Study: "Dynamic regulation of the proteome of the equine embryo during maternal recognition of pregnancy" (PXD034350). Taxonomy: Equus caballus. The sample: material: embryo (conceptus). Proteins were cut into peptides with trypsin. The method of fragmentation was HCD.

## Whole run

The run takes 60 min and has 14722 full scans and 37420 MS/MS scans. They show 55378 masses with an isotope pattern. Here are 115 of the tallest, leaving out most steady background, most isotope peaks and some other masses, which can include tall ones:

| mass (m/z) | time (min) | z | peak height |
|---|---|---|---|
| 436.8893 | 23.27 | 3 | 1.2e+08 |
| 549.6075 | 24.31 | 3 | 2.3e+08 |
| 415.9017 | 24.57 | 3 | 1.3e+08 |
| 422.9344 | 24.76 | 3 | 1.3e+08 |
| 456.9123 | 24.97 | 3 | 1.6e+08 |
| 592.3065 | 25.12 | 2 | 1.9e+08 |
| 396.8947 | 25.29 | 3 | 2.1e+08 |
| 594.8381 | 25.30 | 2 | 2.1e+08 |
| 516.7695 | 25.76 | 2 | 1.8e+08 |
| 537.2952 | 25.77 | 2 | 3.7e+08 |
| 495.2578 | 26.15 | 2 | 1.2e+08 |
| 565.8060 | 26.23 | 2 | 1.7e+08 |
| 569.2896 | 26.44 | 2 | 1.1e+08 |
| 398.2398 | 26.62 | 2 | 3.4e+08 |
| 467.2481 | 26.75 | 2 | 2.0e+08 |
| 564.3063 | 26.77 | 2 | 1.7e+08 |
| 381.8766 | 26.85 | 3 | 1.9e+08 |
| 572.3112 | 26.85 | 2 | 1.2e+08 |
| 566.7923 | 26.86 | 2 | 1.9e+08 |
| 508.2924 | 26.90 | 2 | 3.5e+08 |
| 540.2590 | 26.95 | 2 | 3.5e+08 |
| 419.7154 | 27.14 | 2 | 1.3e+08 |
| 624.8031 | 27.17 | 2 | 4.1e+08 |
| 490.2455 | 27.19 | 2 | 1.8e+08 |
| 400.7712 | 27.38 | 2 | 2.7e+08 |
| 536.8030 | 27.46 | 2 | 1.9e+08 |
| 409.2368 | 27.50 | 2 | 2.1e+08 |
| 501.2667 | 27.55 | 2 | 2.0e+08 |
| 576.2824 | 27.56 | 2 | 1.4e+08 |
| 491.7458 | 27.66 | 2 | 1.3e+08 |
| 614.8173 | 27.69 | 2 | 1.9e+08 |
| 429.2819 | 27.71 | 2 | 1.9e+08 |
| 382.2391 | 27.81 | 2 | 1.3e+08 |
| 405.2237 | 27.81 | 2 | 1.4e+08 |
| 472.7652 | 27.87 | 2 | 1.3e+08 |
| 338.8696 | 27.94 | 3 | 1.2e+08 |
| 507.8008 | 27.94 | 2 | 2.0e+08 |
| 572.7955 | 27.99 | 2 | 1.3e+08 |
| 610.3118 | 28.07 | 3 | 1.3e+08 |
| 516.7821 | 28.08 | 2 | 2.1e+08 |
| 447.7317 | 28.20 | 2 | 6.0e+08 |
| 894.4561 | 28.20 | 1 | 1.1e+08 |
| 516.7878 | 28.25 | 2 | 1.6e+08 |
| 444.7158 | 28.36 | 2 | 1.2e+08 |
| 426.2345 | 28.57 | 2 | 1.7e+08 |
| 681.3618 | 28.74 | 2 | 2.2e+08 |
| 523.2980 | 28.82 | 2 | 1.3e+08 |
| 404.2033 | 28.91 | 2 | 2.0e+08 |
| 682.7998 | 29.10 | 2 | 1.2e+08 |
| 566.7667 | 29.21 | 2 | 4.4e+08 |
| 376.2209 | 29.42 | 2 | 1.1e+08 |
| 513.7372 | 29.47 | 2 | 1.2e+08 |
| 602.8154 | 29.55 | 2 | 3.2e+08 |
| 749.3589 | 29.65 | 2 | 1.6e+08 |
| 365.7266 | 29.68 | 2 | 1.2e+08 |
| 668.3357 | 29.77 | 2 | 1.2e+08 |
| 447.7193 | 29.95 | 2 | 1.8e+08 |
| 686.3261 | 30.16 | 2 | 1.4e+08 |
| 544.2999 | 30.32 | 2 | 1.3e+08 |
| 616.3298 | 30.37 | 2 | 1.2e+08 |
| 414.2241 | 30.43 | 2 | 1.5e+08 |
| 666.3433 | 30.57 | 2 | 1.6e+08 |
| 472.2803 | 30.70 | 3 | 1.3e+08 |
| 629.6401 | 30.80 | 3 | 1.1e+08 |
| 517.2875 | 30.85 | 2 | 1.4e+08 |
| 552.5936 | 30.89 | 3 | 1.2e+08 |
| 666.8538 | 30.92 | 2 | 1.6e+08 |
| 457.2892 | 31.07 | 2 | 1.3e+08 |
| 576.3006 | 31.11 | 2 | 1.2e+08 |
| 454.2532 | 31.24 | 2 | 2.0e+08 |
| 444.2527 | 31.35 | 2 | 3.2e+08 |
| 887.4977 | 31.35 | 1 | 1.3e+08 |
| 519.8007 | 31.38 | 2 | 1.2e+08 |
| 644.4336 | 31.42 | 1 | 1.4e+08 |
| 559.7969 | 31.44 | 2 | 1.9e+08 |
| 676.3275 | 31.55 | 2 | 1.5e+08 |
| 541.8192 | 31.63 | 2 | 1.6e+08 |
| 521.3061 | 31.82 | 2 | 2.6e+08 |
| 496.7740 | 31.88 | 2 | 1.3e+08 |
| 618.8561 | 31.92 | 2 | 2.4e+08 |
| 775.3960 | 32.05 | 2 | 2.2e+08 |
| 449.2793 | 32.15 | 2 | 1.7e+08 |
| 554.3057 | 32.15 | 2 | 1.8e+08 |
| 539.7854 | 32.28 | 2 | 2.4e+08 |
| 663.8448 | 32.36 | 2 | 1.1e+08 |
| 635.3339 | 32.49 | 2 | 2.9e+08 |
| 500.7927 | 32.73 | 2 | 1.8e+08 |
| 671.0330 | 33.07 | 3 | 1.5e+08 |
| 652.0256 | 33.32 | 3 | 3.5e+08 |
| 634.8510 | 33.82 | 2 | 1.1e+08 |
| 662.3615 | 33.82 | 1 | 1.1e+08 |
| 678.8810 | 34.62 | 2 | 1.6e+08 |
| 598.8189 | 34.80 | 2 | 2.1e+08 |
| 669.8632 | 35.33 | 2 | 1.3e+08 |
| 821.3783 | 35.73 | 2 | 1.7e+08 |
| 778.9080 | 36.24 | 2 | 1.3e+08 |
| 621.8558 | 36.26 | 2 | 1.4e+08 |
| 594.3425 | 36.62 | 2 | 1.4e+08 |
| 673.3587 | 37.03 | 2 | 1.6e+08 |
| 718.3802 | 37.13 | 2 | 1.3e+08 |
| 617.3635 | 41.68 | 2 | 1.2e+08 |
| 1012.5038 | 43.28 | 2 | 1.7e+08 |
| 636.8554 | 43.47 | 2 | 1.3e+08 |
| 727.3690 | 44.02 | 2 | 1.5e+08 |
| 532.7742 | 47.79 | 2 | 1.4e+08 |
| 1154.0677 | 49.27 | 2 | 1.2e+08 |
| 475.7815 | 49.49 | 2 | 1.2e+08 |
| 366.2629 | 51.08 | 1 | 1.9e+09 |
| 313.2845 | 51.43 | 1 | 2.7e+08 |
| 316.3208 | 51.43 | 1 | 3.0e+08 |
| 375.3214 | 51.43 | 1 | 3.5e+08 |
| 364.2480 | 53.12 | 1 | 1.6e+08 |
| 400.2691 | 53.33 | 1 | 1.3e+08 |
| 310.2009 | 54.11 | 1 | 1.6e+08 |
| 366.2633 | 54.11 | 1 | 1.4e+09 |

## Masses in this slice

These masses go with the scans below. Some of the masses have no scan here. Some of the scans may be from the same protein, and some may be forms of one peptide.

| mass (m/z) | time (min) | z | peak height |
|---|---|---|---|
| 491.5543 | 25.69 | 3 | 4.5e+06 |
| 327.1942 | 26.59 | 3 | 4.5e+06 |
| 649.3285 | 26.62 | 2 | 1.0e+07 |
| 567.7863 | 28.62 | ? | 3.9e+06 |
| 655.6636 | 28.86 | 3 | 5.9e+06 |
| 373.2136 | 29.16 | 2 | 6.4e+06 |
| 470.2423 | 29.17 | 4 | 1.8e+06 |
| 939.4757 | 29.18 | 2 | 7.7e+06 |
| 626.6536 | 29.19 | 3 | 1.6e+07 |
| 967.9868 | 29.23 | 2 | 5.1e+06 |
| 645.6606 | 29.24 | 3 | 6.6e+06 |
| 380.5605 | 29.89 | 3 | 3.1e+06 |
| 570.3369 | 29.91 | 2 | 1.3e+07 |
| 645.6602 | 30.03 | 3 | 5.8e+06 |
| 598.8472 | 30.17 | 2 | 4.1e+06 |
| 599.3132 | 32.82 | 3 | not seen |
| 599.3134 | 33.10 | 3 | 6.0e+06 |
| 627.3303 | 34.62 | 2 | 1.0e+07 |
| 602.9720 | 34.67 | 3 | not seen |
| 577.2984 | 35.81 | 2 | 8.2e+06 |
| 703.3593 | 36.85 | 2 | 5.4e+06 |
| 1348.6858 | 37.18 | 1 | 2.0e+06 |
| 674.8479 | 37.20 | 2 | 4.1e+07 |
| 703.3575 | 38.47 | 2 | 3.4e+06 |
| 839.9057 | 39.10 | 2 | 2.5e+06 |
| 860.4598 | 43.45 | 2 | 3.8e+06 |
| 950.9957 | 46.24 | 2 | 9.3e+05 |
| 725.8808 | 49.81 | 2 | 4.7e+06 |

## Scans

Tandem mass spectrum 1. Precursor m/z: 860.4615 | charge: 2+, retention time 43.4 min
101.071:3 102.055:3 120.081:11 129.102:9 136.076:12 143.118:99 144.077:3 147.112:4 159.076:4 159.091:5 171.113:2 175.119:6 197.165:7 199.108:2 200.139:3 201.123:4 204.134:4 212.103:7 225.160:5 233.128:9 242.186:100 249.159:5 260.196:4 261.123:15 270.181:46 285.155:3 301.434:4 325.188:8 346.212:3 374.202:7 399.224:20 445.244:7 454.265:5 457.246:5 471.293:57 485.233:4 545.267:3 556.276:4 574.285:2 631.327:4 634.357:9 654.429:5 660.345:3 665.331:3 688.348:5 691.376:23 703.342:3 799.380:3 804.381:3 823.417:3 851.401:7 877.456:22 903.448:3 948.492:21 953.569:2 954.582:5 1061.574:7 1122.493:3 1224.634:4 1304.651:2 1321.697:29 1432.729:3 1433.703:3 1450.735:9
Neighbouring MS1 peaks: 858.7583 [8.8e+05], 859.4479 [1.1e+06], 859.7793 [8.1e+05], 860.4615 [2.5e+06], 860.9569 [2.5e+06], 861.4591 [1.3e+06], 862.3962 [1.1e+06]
Peaks accounted for: 242.186 = a2, 143.118 = a1, 471.293 = y4, 270.181 = b2, 1321.697 = y11, 691.376 = y6, 877.456 = y7, 948.492 = y8, 399.224 = b3, 261.123 = internal PY, 136.076 = imm Y, 1450.735 = y12, 634.357 = y5, 233.128 = internal PY-CO, 129.102 = y1-H2O, 325.188 = internal PNL, 1061.574 = y9, 212.103 = internal PN, 445.244 = internal PYIA, 159.091 = imm W, 454.265 = y4-NH3, 688.348 = internal PYIAWG, 260.196 = y2, 147.112 = y1, 631.327 = internal PYIAW, 1224.634 = y10, 1432.729 = y12-H2O, 1433.703 = y12-NH3, 102.055 = imm E, 171.113 = b1
Candidate peptides:
#1 [Carbamidomethyl]-IVEPYIAWGYPNLK | probable, 85%
From: Large ribosomal subunit protein uL30 (RPL7, A0A3Q2IA43)

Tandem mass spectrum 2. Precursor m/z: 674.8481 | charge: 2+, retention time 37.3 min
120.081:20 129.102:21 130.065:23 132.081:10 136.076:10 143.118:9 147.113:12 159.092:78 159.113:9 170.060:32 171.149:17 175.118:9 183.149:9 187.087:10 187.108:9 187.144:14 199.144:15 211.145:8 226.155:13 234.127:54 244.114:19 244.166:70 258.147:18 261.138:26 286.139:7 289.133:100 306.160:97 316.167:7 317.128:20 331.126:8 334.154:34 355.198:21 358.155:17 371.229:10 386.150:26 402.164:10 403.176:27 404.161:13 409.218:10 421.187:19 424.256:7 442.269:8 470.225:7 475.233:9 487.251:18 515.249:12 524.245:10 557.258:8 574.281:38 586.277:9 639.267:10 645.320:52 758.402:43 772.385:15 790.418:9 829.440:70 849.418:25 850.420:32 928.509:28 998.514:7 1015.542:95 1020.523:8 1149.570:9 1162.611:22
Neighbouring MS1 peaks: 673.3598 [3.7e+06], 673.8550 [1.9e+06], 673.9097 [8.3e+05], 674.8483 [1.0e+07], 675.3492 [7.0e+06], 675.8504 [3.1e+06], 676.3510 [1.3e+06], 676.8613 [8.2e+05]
Peaks accounted for: 306.160 = a2, 1015.542 = y10, 159.092 = imm W, 829.440 = y8, 244.166 = y2, 645.320 = y6, 758.402 = y7, 574.281 = y5, 334.154 = b2, 928.509 = y9, 403.176 = b3-H2O, 1162.611 = y11, 355.198 = y3-H2O, 129.102 = y1-H2O, 120.081 = imm F, 421.187 = b3, 258.147 = internal SVA, 487.251 = y4, 226.155 = y2-H2O, 147.113 = y1, 402.164 = internal ASNE, 371.229 = internal SVAL, 187.108 = internal SV, 159.113 = internal SV-CO, 331.126 = internal SNE, 557.258 = y5-NH3, 998.514 = y10-NH3, 470.225 = y4-NH3
Candidate peptides:
#1 WFSVALASNEPK | confident, 99%
From: Uterocalin (Q28388)

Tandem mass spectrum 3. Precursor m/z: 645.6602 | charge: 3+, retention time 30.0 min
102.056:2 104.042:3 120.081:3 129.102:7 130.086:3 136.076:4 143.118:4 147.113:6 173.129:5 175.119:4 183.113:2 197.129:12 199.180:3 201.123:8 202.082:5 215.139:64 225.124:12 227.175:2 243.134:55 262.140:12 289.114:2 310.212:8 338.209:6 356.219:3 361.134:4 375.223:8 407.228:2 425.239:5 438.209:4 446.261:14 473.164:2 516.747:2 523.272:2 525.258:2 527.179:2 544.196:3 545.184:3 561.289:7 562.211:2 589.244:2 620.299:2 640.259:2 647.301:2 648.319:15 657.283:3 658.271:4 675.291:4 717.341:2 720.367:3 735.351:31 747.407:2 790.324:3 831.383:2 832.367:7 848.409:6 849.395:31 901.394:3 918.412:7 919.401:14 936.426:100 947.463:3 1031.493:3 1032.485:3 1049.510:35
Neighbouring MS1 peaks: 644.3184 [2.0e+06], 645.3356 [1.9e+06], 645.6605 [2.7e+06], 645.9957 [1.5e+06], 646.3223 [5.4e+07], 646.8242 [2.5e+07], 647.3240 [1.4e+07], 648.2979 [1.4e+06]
Peaks accounted for: 848.409 = y7, 438.209 = b8²⁺, 175.119 = y1, 831.383 = y7-NH3, 620.299 = y5
Candidate peptides:
#1 THGIH[Carbamidomethyl]ASNIVDLTQTDR | unlikely, 15%
#2 TH[Carbamidomethyl]GIHASNIVDLTQTDR | unlikely, 15%
#3 [Carbamidomethyl]-THGIHASNIVDLTQTDR | unlikely, 10%
Localization is not certain.
From: a variant or close relative of Uterocalin (Q28388), if the peptide is right

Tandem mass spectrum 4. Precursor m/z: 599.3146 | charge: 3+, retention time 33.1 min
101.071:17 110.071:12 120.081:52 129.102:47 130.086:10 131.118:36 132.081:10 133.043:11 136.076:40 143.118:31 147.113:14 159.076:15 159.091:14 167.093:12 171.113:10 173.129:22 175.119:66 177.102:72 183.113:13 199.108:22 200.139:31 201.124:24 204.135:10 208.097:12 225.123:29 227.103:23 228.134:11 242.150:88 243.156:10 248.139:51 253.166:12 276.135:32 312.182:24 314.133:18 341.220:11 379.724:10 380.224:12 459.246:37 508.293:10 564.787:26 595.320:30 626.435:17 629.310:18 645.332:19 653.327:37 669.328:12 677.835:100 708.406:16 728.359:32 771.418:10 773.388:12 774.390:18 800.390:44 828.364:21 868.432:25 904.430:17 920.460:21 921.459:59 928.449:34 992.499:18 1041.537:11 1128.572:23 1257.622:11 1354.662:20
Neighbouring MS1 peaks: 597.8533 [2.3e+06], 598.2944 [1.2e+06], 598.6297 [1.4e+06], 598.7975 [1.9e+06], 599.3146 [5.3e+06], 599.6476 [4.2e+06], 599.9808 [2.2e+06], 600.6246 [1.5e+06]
Peaks accounted for: 677.835 = y10²⁺, 242.150 = b2, 175.119 = y1, 120.081 = imm F, 248.139 = internal QF-CO, 800.390 = y5, 653.327 = y4, 459.246 = y3, 928.449 = y6, 276.135 = internal QF, 728.359 = y11²⁺, 200.139 = internal QV-CO, 225.123 = b2-NH3, 564.787 = y8²⁺, 201.124 = internal VT, 312.182 = y2, 227.103 = internal PE, 1128.572 = y8, 199.108 = internal TP, 173.129 = internal VT-CO, 1354.662 = y10, 314.133 = internal PES, 629.310 = y9²⁺, 101.071 = imm Q, 183.113 = internal VT-H2O, 110.071 = imm H, 669.328 = y10-NH3²⁺, 1257.622 = y9, 1041.537 = y7, 228.134 = internal QV, 341.220 = b3, 171.113 = internal TP-CO, 243.156 = b2 13C
Candidate peptides:
#1 IQVTPESLQFH[Carbamidomethyl]FHR | probable, 90%
From: Uterocalin (Q28388)

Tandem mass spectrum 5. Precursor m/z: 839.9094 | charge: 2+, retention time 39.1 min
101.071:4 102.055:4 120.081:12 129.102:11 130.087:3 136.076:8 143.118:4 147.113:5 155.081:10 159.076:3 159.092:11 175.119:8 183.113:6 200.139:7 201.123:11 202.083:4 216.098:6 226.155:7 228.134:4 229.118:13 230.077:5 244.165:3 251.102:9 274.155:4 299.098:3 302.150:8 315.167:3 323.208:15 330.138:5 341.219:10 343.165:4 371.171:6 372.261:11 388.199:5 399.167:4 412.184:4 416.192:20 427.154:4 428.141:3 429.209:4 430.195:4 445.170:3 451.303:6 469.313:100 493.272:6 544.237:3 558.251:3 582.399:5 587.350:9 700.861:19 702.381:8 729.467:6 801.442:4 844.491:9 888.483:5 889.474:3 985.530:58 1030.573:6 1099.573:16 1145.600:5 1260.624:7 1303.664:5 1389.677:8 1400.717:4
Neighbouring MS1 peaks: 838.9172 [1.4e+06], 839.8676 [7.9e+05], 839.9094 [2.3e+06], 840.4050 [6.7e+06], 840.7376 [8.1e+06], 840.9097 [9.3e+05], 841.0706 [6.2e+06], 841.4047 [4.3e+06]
Peaks accounted for: 985.530 = y9, 416.192 = internal PGFN, 700.861 = y13²⁺, 1099.573 = y10, 120.081 = imm F, 251.102 = a2, 587.350 = y5, 302.150 = internal PGF, 136.076 = imm Y, 175.119 = y1, 702.381 = y6, 493.272 = y9²⁺, 888.483 = y8, 1303.664 = y12, 102.055 = imm E, 801.442 = y7, 1400.717 = y13
Candidate peptides:
#1 DYPGFNPSVDAEVIR | confident, 99%
From: Annexin (ANXA3, A0A9L0RNG0)

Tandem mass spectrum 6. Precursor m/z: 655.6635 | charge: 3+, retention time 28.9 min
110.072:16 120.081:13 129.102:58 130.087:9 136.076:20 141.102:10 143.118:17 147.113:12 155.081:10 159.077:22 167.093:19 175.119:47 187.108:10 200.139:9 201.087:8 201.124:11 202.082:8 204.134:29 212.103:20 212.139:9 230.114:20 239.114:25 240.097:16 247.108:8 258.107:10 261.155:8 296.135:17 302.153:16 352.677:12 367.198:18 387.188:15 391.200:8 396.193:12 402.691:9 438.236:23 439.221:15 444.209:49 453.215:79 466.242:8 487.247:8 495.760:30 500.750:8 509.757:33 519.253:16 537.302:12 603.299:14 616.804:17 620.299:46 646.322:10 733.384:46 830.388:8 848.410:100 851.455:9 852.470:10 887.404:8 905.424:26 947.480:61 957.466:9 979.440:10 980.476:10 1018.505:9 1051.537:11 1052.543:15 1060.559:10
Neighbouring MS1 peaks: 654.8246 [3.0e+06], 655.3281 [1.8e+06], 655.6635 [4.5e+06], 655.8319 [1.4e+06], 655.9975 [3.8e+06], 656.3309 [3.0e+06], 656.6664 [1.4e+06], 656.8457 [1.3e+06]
Peaks accounted for: 848.410 = y7, 453.215 = b8²⁺, 947.480 = y8, 444.209 = b8-H2O²⁺, 175.119 = y1, 620.299 = y5, 733.384 = y6, 509.757 = b9²⁺, 905.424 = b8, 239.114 = internal HT, 159.077 = b1, 230.114 = internal TQ, 212.103 = internal TQ-H2O, 367.198 = y6²⁺, 296.135 = b2, 616.804 = b11²⁺, 110.072 = imm H, 302.153 = b5²⁺, 519.253 = y4, 387.188 = b7-H2O²⁺, 603.299 = b5, 396.193 = b7²⁺, 352.677 = b6²⁺, 1060.559 = y9, 1018.505 = b9, 202.082 = internal SN, 887.404 = b8-H2O, 500.750 = b9-H2O²⁺, 466.242 = b4
Candidate peptides:
#1 [Carbamidomethyl]-THGIHTSNIVDLTQTDR | possible, 55%
#2 THGIH[Carbamidomethyl]TSNIVDLTQTDR | unlikely, 10%
#3 TH[Carbamidomethyl]GIHTSNIVDLTQTDR | unlikely, 5%
Localization is not certain.
From: Uterocalin (Q28388), if the peptide is right

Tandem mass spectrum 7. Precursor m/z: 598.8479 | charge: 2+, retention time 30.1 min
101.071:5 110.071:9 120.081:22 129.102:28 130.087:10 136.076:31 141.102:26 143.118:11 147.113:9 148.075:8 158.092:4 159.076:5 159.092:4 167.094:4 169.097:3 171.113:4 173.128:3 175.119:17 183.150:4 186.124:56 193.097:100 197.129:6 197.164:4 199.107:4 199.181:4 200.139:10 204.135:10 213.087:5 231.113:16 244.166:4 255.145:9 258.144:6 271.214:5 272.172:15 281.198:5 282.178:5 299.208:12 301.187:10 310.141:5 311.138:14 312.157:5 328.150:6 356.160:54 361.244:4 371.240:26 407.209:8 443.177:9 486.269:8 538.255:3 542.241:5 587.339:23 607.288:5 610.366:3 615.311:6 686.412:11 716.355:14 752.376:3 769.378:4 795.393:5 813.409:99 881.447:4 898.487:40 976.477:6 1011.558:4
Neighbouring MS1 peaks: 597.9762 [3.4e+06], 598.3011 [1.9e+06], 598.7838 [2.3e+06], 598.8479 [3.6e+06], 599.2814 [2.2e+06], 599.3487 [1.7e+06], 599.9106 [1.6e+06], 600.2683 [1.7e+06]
Peaks accounted for: 898.487 = y8, 129.102 = y1-H2O, 587.339 = y5, 299.208 = b2, 686.412 = y6, 130.087 = y1-NH3, 147.113 = y1, 281.198 = b2-H2O, 271.214 = a2, 282.178 = b2-NH3, 361.244 = y3
Candidate peptides:
#1 K[Carbamidomethyl]LPDVPETLK | possible, 55%
#2 [Carbamidomethyl]-KLPDVPETLK | unlikely, 35%
Localization is not certain.
From: Large ribosomal subunit protein uL30 (RPL7, A0A3Q2IA43)

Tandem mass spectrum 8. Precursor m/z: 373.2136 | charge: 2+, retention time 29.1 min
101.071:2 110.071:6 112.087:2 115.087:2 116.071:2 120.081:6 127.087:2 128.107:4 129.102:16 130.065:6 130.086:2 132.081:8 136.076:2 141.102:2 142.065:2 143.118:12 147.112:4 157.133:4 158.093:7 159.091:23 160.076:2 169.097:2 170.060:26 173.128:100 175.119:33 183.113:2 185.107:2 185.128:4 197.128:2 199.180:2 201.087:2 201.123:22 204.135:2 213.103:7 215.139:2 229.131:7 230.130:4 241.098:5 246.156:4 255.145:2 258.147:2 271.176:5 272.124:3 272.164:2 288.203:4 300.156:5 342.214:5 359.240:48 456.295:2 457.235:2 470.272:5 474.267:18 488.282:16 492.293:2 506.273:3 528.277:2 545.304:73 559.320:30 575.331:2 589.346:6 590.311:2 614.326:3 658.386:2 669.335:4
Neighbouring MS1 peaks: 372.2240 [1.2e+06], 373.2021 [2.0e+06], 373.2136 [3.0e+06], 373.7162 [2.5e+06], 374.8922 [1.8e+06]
Peaks accounted for: 173.128 = a2, 545.304 = y5, 359.240 = y3, 175.119 = y1, 201.123 = b2, 474.267 = y4, 229.131 = y2-NH3, 158.093 = y1-NH3, 300.156 = internal LAD, 342.214 = y3-NH3, 246.156 = y2, 157.133 = internal LA-CO, 185.128 = internal LA, 528.277 = y5-NH3, 658.386 = y6, 183.113 = b2-H2O, 272.164 = b3, 112.087 = imm R-NH3, 457.235 = y4-NH3
Candidate peptides:
#1 SLADIAR | probable, 95%
From: Proteasome subunit alpha type (PSMA3, F7ANR3)

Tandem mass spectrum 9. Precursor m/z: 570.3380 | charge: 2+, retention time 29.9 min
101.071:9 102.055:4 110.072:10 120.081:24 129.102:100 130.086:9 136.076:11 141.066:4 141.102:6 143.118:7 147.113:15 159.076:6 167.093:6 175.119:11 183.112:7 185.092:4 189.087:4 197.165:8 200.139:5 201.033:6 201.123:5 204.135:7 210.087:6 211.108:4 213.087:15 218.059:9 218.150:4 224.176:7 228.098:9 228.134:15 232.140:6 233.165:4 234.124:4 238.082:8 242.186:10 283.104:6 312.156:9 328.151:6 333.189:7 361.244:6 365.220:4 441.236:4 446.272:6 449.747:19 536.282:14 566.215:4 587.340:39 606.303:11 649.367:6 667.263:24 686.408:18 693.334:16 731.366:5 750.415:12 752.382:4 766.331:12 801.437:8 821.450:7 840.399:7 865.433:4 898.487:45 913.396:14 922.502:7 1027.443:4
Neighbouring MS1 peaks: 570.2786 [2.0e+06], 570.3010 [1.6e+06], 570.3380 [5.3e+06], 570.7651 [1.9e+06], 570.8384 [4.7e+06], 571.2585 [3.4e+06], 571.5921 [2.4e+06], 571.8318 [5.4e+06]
Peaks accounted for: 129.102 = y1-H2O, 898.487 = y8, 587.340 = y5, 449.747 = y8²⁺, 686.408 = y6, 147.113 = y1, 242.186 = b2, 312.156 = internal PDV, 130.086 = y1-NH3, 801.437 = y7, 224.176 = b2-H2O, 361.244 = y3, 328.151 = internal PET, 441.236 = y8-NH3²⁺, 102.055 = imm E
Candidate peptides:
#1 KLPDVPETLK | confident, 99%
From: Large ribosomal subunit protein uL30 (RPL7, A0A3Q2IA43)
Another precursor seems to contribute: GC[Carbamidomethyl]TATLGNFAK/2 at m/z 570.28, with 218.059 = b2, 218.150 = y2, 365.220 = y3, 536.282 = y5, 649.367 = y6, 750.415 = y7, 821.450 = y8, 922.502 = y9

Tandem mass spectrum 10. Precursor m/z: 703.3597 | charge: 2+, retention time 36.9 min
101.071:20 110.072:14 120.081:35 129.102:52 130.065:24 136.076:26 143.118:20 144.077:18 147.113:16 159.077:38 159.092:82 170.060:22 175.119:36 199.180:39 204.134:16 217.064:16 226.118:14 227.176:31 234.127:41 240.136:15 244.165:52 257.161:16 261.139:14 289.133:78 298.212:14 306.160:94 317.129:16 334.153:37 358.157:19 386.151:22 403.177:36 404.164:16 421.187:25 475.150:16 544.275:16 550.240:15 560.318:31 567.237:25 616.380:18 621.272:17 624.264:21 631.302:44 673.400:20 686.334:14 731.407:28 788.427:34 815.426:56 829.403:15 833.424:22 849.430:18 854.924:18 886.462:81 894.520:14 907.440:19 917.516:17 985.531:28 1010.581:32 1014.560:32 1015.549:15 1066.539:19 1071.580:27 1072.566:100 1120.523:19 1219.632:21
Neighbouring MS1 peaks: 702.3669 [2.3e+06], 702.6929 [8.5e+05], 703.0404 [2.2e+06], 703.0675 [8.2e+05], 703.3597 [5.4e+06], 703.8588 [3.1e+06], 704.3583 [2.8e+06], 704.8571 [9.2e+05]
Relative to scan 2, the neutral mass is about 57.02 Da heavier. The peaks in common include that scan's b2, b3, y1 and y2. Shifted by that mass: that scan's y4 to 544.275, y5 to 631.302, y7 to 815.426, y8 to 886.462, y9 to 985.531.
Peaks accounted for: 1072.566 = y10, 306.160 = a2, 159.092 = imm W, 886.462 = y8, 815.426 = y7, 244.165 = y2, 129.102 = y1-H2O, 631.302 = y5, 334.153 = b2, 403.177 = b3-H2O, 120.081 = imm F, 985.531 = y9, 421.187 = b3, 1219.632 = y11, 544.275 = y4, 147.113 = y1
Candidate peptides:
#1 WFSVALASNE[Carbamidomethyl]PK | likely, 75%
From: Uterocalin (Q28388), if the peptide is right

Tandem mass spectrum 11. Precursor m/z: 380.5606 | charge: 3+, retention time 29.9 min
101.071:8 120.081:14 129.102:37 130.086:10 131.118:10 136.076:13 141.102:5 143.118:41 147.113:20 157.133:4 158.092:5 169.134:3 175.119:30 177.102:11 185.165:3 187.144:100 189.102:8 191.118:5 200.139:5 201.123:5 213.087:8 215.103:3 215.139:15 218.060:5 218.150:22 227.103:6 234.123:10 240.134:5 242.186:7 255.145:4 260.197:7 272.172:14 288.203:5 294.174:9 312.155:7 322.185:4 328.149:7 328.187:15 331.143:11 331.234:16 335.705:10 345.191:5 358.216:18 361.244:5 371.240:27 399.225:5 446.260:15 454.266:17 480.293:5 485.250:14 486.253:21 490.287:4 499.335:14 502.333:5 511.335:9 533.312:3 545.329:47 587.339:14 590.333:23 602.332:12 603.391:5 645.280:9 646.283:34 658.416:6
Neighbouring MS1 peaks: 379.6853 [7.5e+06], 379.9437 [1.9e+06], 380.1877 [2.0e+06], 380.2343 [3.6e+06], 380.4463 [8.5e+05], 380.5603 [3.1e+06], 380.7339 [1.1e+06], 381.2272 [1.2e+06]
The same neutral mass as scan 9, in a different charge state and at about the same time. Recurring here: that scan's b2, y1, y3 and y5.
Peaks accounted for: 129.102 = y1-H2O, 147.113 = y1, 454.266 = b4, 587.339 = y5, 130.086 = y1-NH3, 294.174 = y5²⁺, 260.197 = y2, 242.186 = b2, 361.244 = y3, 490.287 = y4
Candidate peptides:
#1 KLPDVPETLK | probable, 90%
From: Large ribosomal subunit protein uL30 (RPL7, A0A3Q2IA43)

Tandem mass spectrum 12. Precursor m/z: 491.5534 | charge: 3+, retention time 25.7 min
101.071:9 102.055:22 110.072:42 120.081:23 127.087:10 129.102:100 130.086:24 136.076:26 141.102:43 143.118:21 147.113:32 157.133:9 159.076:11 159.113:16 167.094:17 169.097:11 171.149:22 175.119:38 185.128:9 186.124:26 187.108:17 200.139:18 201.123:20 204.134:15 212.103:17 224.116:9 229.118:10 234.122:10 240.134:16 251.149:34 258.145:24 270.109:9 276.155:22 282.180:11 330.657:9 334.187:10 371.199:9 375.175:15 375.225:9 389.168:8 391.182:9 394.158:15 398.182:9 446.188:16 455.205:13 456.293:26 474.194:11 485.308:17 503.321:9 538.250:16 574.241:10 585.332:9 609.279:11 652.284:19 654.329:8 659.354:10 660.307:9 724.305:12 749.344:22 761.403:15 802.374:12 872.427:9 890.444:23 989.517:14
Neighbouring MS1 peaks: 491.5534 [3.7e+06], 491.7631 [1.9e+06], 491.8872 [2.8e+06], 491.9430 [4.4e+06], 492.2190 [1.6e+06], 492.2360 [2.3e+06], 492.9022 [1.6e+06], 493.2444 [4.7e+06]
Peaks accounted for: 129.102 = y1-H2O, 110.072 = imm H, 251.149 = b2, 147.113 = y1, 258.145 = y2-H2O, 130.086 = y1-NH3, 120.081 = imm F, 749.344 = y6, 102.055 = imm E, 276.155 = y2, 652.284 = y5, 212.103 = internal GPG, 538.250 = y4, 375.175 = y6²⁺, 455.205 = b4, 724.305 = b7, 474.194 = internal DPNF, 609.279 = b6, 334.187 = b3-CH4SO, 660.307 = b7-CH4SO, 270.109 = internal PGD, 391.182 = y3, 398.182 = b3
Candidate peptides:
#1 LHM[Oxidation]GPGDPNFDEK | confident, 99%
From: Uterocalin (Q28388)

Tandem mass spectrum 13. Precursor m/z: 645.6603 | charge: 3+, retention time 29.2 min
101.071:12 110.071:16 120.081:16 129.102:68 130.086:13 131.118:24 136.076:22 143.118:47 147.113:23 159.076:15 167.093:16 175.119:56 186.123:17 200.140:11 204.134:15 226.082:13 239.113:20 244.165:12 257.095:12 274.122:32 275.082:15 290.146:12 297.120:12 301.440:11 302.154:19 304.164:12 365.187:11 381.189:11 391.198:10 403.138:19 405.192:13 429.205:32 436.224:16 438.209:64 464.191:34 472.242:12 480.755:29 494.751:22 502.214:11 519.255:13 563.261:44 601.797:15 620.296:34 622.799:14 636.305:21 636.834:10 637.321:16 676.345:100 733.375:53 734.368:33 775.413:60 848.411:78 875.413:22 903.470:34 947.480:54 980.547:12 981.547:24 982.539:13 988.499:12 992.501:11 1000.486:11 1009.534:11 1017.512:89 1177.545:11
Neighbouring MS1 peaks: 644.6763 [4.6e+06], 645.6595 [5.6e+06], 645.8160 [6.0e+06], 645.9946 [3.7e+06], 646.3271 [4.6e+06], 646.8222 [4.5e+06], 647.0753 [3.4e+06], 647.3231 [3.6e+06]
Peaks accounted for: 848.411 = y7, 438.209 = b8²⁺, 175.119 = y1, 947.480 = y8, 620.296 = y5, 429.205 = b8-H2O²⁺, 875.413 = b8, 494.751 = b9²⁺, 239.113 = b2, 302.154 = b5²⁺, 110.071 = imm H, 601.797 = b11²⁺, 519.255 = y4, 290.146 = y2, 101.071 = imm Q, 988.499 = b9, 381.189 = b7²⁺, 391.198 = y3
Candidate peptides:
#1 THGIH[Carbamidomethyl]ASNIVDLTQTDR | possible, 60%
#2 [Carbamidomethyl]-THGIHASNIVDLTQTDR | unlikely, 10%
Localization is not certain.
From: a variant or close relative of Uterocalin (Q28388), if the peptide is right

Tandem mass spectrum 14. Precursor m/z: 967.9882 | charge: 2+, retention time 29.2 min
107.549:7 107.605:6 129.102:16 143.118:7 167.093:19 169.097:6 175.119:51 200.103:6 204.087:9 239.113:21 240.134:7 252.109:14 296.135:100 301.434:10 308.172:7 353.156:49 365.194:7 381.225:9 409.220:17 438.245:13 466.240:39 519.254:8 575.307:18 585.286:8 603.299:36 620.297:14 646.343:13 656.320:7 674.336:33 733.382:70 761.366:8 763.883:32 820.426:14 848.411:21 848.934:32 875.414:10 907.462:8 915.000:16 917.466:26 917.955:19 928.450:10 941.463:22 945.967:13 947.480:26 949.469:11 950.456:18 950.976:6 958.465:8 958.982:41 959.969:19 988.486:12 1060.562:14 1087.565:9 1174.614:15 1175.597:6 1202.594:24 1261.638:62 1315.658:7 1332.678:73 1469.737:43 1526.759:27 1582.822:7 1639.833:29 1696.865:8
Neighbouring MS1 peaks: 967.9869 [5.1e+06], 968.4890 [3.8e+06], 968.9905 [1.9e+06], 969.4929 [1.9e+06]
Peaks accounted for: no assignments
Candidate peptides: unknown

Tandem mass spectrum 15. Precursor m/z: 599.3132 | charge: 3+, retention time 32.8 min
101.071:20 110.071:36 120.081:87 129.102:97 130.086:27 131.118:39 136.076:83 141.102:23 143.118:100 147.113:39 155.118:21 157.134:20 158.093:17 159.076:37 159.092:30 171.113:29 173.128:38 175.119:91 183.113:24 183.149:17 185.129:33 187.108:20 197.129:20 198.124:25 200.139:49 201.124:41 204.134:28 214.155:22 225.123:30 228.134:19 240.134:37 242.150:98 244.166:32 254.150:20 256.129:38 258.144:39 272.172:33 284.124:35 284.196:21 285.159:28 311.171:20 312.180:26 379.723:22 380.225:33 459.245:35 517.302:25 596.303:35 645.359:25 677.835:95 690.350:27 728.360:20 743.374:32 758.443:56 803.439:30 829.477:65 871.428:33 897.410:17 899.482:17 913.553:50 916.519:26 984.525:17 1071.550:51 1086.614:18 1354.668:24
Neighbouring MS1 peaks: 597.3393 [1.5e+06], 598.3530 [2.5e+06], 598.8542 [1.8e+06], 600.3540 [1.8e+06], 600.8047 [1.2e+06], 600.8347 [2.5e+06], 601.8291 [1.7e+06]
Same precursor as scan 4 and at about the same time. A modification may sit on another residue here, which would move the fragments between the two sites. Recurring here: that scan's b2, y1, y2, y3, y10, y10²⁺ and y11²⁺.
Peaks accounted for: 242.150 = b2, 677.835 = y10²⁺, 175.119 = y1, 120.081 = imm F, 1071.550 = y8, 110.071 = imm H, 596.303 = y4, 459.245 = y3, 871.428 = y6, 743.374 = y5, 225.123 = b2-NH3, 312.180 = y2, 1354.668 = y10, 214.155 = a2, 728.360 = y11²⁺, 101.071 = imm Q, 158.093 = y1-NH3, 984.525 = y7
Candidate peptides:
#1 IQVTPE[Carbamidomethyl]SLQFHFHR | likely, 75%
From: Uterocalin (Q28388), if the peptide is right

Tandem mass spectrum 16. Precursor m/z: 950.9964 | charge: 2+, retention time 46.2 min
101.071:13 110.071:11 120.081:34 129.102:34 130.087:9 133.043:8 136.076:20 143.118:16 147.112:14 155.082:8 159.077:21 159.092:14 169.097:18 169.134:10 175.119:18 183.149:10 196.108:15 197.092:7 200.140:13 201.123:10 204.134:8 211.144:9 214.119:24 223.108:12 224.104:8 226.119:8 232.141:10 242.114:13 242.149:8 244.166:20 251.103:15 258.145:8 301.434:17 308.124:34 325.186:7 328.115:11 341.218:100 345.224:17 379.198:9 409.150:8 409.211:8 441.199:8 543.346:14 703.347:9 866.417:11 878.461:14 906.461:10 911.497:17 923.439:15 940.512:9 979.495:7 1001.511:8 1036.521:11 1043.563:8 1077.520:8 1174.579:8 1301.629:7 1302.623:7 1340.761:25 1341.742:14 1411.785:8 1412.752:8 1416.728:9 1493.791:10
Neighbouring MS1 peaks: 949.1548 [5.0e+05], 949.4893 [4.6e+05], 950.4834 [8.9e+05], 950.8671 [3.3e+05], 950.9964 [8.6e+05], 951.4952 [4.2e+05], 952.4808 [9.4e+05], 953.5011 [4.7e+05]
Peaks accounted for: no assignments
Candidate peptides: none found

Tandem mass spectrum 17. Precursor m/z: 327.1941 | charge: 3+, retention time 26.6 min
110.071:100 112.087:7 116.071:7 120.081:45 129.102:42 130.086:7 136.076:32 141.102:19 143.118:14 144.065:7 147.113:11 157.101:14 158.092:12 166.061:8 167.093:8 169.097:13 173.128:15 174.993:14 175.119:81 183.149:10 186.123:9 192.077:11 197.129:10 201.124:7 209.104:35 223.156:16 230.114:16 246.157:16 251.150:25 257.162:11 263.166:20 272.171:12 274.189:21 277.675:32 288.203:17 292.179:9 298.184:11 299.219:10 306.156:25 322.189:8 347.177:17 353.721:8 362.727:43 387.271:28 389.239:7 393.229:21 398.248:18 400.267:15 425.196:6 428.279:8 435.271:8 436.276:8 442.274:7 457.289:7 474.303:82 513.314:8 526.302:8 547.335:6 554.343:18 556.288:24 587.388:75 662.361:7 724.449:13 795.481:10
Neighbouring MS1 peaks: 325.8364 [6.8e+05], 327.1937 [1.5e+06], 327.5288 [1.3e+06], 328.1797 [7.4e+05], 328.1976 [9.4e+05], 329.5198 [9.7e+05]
Peaks accounted for: 110.071 = imm H, 474.303 = y4, 175.119 = y1, 587.388 = y5, 362.727 = y6²⁺, 209.104 = internal AH, 387.271 = y3, 306.156 = internal PAH, 251.150 = internal HL, 274.189 = y2, 141.102 = internal PA-CO, 398.248 = y7²⁺, 223.156 = internal HL-CO, 173.128 = internal LS-CO, 169.097 = internal PA, 724.449 = y6, 158.092 = y1-NH3, 257.162 = y2-NH3, 298.184 = y8³⁺, 795.481 = y7, 322.189 = internal AHL, 353.721 = y6-H2O²⁺, 201.124 = internal LS, 112.087 = imm R-NH3, 389.239 = y7-H2O²⁺
Candidate peptides:
#1 SPAHLSLVR | confident, 99%
From: Signal recognition particle subunit SRP72 (SRP72, A0A5F5Q168)

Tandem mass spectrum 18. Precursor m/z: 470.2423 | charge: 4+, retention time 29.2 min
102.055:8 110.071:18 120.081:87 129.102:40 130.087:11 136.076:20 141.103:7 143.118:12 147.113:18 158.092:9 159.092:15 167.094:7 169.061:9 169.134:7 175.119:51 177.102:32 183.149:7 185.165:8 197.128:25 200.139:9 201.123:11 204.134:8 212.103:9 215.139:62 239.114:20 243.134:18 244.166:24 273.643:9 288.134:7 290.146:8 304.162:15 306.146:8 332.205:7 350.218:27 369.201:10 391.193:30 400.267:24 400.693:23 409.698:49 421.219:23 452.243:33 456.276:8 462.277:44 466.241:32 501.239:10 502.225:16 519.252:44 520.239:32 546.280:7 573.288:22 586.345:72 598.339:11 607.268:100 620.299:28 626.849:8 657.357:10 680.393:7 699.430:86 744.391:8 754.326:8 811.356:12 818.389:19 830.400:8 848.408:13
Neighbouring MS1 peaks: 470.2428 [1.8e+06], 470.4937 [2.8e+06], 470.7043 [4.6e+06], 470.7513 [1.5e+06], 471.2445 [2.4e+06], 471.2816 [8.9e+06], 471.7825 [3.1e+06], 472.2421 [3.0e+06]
Peaks accounted for: 175.119 = y1, 409.698 = b8²⁺, 519.252 = y4, 466.241 = b9²⁺, 391.193 = y3, 620.299 = y5, 400.693 = b8-H2O²⁺, 573.288 = b11²⁺, 239.114 = b2, 818.389 = b8, 110.071 = imm H, 502.225 = y4-NH3, 848.408 = y7, 501.239 = y4-H2O, 158.092 = y1-NH3, 273.643 = b5²⁺, 290.146 = y2, 830.400 = y7-H2O, 744.391 = b14²⁺, 546.280 = b5
Candidate peptides:
#1 THGIHASNIVDLTQTDR | confident, 99%
From: a variant or close relative of Uterocalin (Q28388)

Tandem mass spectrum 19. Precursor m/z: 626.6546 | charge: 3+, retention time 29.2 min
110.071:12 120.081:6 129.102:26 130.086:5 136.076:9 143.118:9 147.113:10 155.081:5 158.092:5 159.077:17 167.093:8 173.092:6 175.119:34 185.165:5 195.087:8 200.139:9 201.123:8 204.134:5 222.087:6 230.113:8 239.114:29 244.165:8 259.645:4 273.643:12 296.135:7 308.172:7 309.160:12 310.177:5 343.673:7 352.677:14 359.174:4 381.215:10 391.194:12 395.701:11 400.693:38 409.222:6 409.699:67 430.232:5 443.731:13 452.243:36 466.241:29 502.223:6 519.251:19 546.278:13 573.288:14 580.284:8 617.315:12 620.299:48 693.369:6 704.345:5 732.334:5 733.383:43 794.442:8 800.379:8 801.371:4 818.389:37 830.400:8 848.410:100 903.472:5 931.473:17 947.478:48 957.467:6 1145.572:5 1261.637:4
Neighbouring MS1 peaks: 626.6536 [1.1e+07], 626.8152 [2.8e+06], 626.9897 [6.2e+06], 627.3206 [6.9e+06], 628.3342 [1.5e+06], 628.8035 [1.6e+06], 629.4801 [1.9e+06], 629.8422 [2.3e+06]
The same neutral mass as scan 18, in a different charge state and at about the same time. The peaks in common include scan 18's b8²⁺, b9²⁺, b11²⁺, y1, y3, y4, y5 and y7.
Peaks accounted for: 848.410 = y7, 409.699 = b8²⁺, 620.299 = y5, 947.478 = y8, 733.383 = y6, 400.693 = b8-H2O²⁺, 818.389 = b8, 175.119 = y1, 466.241 = b9²⁺, 239.114 = b2, 519.251 = y4, 931.473 = b9, 159.077 = internal AS, 573.288 = b11²⁺, 352.677 = b7²⁺, 546.278 = b5, 273.643 = b5²⁺, 110.071 = imm H, 617.315 = b6, 391.194 = y3, 309.160 = b6²⁺, 195.087 = internal HG, 830.400 = y7-H2O, 800.379 = b8-H2O, 167.093 = internal HG-CO, 230.113 = internal TQ, 343.673 = b7-H2O²⁺, 308.172 = internal HGI, 296.135 = b3, 409.222 = b4, 502.223 = y4-NH3, 704.345 = b7, 1145.572 = b11, 158.092 = y1-NH3, 1261.637 = y11
Candidate peptides:
#1 THGIHASNIVDLTQTDR | confident, 99%
From: a variant or close relative of Uterocalin (Q28388)

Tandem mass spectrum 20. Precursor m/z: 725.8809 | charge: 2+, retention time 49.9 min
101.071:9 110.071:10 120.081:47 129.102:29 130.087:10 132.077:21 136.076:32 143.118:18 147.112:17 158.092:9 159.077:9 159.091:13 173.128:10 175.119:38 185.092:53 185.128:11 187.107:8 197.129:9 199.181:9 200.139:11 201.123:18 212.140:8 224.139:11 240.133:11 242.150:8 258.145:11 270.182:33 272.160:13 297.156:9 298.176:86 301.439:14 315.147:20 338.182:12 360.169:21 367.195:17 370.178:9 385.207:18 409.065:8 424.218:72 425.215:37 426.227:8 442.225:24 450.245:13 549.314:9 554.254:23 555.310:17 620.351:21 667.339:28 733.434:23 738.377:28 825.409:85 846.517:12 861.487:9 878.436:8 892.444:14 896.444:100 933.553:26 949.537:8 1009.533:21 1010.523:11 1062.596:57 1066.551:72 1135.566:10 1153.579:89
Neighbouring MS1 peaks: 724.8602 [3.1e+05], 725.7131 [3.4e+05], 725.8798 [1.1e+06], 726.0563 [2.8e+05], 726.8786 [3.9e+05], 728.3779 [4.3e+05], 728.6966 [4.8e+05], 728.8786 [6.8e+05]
Peaks accounted for: 896.444 = y8, 1153.579 = y11, 298.176 = b3, 825.409 = y7, 1066.551 = y10, 424.218 = b5-H2O, 185.092 = b2, 175.119 = y1, 425.215 = y3, 270.182 = a3, 136.076 = imm Y, 667.339 = y5, 738.377 = y6, 442.225 = b5, 554.254 = y4, 1009.533 = y9, 201.123 = internal LS, 385.207 = b4, 555.310 = b6, 367.195 = b4-H2O, 272.160 = internal ALS, 338.182 = y2, 240.133 = internal LSG-H2O, 258.145 = internal LSG, 185.128 = internal AL, 173.128 = internal LS-CO, 1135.566 = y11-H2O, 158.092 = y1-NH3, 159.077 = internal AS, 878.436 = y8-H2O, 242.150 = internal GLA
Candidate peptides:
#1 [Acetyl]-AALSGLASALESYR | confident, 99%
From: Peroxisomal biogenesis factor 11 gamma (PEX11G, F6TR80)

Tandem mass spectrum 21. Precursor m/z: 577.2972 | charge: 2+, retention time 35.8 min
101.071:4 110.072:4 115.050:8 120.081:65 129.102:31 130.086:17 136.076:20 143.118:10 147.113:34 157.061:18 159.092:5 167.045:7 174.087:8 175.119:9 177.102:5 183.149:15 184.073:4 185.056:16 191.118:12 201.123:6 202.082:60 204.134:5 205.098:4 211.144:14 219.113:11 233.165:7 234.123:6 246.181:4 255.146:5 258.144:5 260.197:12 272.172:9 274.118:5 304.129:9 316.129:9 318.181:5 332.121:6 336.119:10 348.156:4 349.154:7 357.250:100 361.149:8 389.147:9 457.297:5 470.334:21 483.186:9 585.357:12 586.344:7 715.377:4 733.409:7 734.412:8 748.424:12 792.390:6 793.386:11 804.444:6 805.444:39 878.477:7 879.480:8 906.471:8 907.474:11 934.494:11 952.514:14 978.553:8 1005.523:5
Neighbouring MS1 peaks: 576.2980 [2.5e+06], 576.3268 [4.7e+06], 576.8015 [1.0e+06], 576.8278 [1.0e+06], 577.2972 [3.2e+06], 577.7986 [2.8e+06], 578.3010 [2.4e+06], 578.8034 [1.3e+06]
Peaks accounted for: 357.250 = y3, 120.081 = imm F, 202.082 = b2, 805.444 = y7, 147.113 = y1, 129.102 = y1-H2O, 470.334 = y4, 136.076 = imm Y, 130.086 = y1-NH3, 185.056 = b2-NH3, 183.149 = internal IP-CO, 952.514 = y8, 211.144 = internal IP, 748.424 = y6, 585.357 = y5, 260.197 = y2, 336.119 = internal GYD, 389.147 = b4-NH3, 483.186 = internal FGYD, 174.087 = a2, 349.154 = b3, 332.121 = b3-NH3, 177.102 = internal FG-CO, 205.098 = internal FG, 184.073 = b2-H2O
Candidate peptides:
#1 SNFGYDIPLK | confident, 99%
From: Proteasome subunit alpha type (PSMA3, F7ANR3)

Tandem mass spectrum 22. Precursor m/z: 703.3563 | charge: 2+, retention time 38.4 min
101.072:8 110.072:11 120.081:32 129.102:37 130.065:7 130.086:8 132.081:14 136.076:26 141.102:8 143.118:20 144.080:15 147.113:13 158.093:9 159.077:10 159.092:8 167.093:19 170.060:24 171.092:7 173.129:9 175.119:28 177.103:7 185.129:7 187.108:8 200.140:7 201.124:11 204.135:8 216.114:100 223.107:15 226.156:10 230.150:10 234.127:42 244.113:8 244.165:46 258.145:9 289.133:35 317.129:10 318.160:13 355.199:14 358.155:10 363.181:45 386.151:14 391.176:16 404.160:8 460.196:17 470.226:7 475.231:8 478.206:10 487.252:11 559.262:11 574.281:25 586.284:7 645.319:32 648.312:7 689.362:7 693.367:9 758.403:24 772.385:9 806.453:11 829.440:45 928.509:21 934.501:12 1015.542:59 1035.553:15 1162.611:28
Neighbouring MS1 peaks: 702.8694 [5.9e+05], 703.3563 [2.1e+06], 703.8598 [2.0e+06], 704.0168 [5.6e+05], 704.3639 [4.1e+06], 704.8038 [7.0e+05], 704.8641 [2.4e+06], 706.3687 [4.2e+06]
Against scan 2, the neutral mass is about 57.02 Da heavier. Recurring here: that scan's y4, y5, y6, y7, y8, y9, y10 and y11. Shifted by that mass: scan 2's b2 to 391.176, b3 to 478.206.
Peaks accounted for: 216.114 = a1, 1015.542 = y10, 244.165 = y2, 829.440 = y8, 363.181 = a2, 129.102 = y1-H2O, 120.081 = imm F, 645.319 = y6, 1162.611 = y11, 574.281 = y5, 758.403 = y7, 928.509 = y9, 460.196 = b3-H2O, 391.176 = b2, 355.199 = y3-H2O, 147.113 = y1, 487.252 = y4, 559.262 = b4-H2O, 159.077 = internal AS, 226.156 = y2-H2O, 478.206 = b3, 258.145 = internal SVA, 159.092 = imm W, 187.108 = internal SV, 130.086 = y1-NH3, 648.312 = b5, 470.226 = y4-NH3, 185.129 = internal AL
Candidate peptides:
#1 [Carbamidomethyl]-WFSVALASNEPK | probable, 90%
From: Uterocalin (Q28388)

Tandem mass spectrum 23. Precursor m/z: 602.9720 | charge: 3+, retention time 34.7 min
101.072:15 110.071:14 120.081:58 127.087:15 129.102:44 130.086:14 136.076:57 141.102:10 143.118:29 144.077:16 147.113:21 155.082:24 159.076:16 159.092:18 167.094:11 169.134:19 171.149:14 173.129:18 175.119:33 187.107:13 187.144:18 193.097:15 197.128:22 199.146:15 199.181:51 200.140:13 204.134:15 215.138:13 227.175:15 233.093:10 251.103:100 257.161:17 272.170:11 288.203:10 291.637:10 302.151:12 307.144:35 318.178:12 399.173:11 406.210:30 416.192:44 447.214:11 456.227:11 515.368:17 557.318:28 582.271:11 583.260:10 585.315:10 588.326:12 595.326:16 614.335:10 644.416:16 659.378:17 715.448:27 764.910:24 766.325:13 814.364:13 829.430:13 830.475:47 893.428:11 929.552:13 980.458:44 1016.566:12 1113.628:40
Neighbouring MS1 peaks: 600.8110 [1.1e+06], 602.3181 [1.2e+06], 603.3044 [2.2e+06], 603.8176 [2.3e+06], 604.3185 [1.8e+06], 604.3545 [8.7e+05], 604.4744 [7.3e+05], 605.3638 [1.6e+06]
Relative to scan 5, this peptide measures about 128.09 Da heavier. Shifted by that mass: scan 5's y5 to 715.448 (y6 here), y6 to 830.475 (y7 here), y7 to 929.552 (y8 here), y8 to 1016.566 (y9 here), y9 to 1113.628 (y10 here).
Peaks accounted for: 251.103 = a2, 120.081 = imm F, 136.076 = imm Y, 830.475 = y7, 129.102 = y1-H2O, 416.192 = internal PGFN, 1113.628 = y10, 557.318 = y10²⁺, 715.448 = y6, 764.910 = y14²⁺, 147.113 = y1, 515.368 = y4, 644.416 = y5, 130.086 = y1-NH3, 200.140 = y3-NH3²⁺, 929.552 = y8, 302.151 = internal PGF, 1016.566 = y9, 614.335 = y11²⁺
Candidate peptides:
#1 DYPGFNPSVDAEVIRK | confident, 99%
From: Annexin (ANXA3, A0A9L0RNG0)

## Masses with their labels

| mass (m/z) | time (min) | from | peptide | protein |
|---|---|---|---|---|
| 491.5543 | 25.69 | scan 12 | LHM[Oxidation]GPGDPNFDEK | Uterocalin (Q28388) |
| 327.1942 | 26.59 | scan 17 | SPAHLSLVR | SRP72 |
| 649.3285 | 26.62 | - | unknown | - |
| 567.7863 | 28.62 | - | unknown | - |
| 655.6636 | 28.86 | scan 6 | [Carbamidomethyl]-THGIHTSNIVDLTQTDR (uncertain) | Uterocalin (Q28388), if the peptide is right |
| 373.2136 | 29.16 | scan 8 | SLADIAR | PSMA3 |
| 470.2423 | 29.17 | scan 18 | THGIHASNIVDLTQTDR | a variant or close relative of Uterocalin (Q28388) |
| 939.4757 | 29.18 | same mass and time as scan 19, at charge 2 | THGIHASNIVDLTQTDR | a variant or close relative of Uterocalin (Q28388) |
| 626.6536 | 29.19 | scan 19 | THGIHASNIVDLTQTDR | a variant or close relative of Uterocalin (Q28388) |
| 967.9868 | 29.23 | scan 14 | unknown | - |
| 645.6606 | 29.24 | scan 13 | THGIH[Carbamidomethyl]ASNIVDLTQTDR (uncertain) | a variant or close relative of Uterocalin (Q28388), if the peptide is right |
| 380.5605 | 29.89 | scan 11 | KLPDVPETLK | RPL7 |
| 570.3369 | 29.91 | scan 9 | KLPDVPETLK | RPL7 |
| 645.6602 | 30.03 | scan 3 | THGIH[Carbamidomethyl]ASNIVDLTQTDR (only a guess) | a variant or close relative of Uterocalin (Q28388), if the peptide is right |
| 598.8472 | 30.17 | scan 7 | K[Carbamidomethyl]LPDVPETLK (site uncertain) | RPL7 |
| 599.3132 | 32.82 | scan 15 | IQVTPE[Carbamidomethyl]SLQFHFHR (uncertain) | Uterocalin (Q28388), if the peptide is right |
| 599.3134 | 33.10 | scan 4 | IQVTPESLQFH[Carbamidomethyl]FHR | Uterocalin (Q28388) |
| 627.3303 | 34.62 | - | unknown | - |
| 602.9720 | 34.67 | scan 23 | DYPGFNPSVDAEVIRK | ANXA3 |
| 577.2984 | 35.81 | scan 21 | SNFGYDIPLK | PSMA3 |
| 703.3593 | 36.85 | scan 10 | WFSVALASNE[Carbamidomethyl]PK (uncertain) | Uterocalin (Q28388), if the peptide is right |
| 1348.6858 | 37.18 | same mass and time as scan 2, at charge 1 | WFSVALASNEPK | Uterocalin (Q28388) |
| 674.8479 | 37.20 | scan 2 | WFSVALASNEPK | Uterocalin (Q28388) |
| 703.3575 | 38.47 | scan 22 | [Carbamidomethyl]-WFSVALASNEPK | Uterocalin (Q28388) |
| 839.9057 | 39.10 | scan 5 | DYPGFNPSVDAEVIR | ANXA3 |
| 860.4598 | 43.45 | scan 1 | [Carbamidomethyl]-IVEPYIAWGYPNLK | RPL7 |
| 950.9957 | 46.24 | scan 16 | unknown | - |
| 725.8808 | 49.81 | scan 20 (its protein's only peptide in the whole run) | [Acetyl]-AALSGLASALESYR | PEX11G (rests on one peptide) |

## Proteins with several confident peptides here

- Scans 1, 7, 9 and 11: 2 peptides of Large ribosomal subunit protein uL30 (RPL7, A0A3Q2IA43). These scans cover residues 23-32 and 148-161 of its 261 residues.
- Scans 2, 4, 12, 18, 19 and 22: 4 peptides of Uterocalin (Q28388) or of its close relatives. Scans 3, 6, 10, 13 and 15 may belong here too.
- Scans 5 and 23: 2 peptides of Annexin (ANXA3, A0A9L0RNG0). These scans cover residues 14-29 of its 333 residues.
- Scans 8 and 21: 2 peptides of Proteasome subunit alpha type (PSMA3, F7ANR3). These scans cover residues 87-93 and 101-110 of its 255 residues.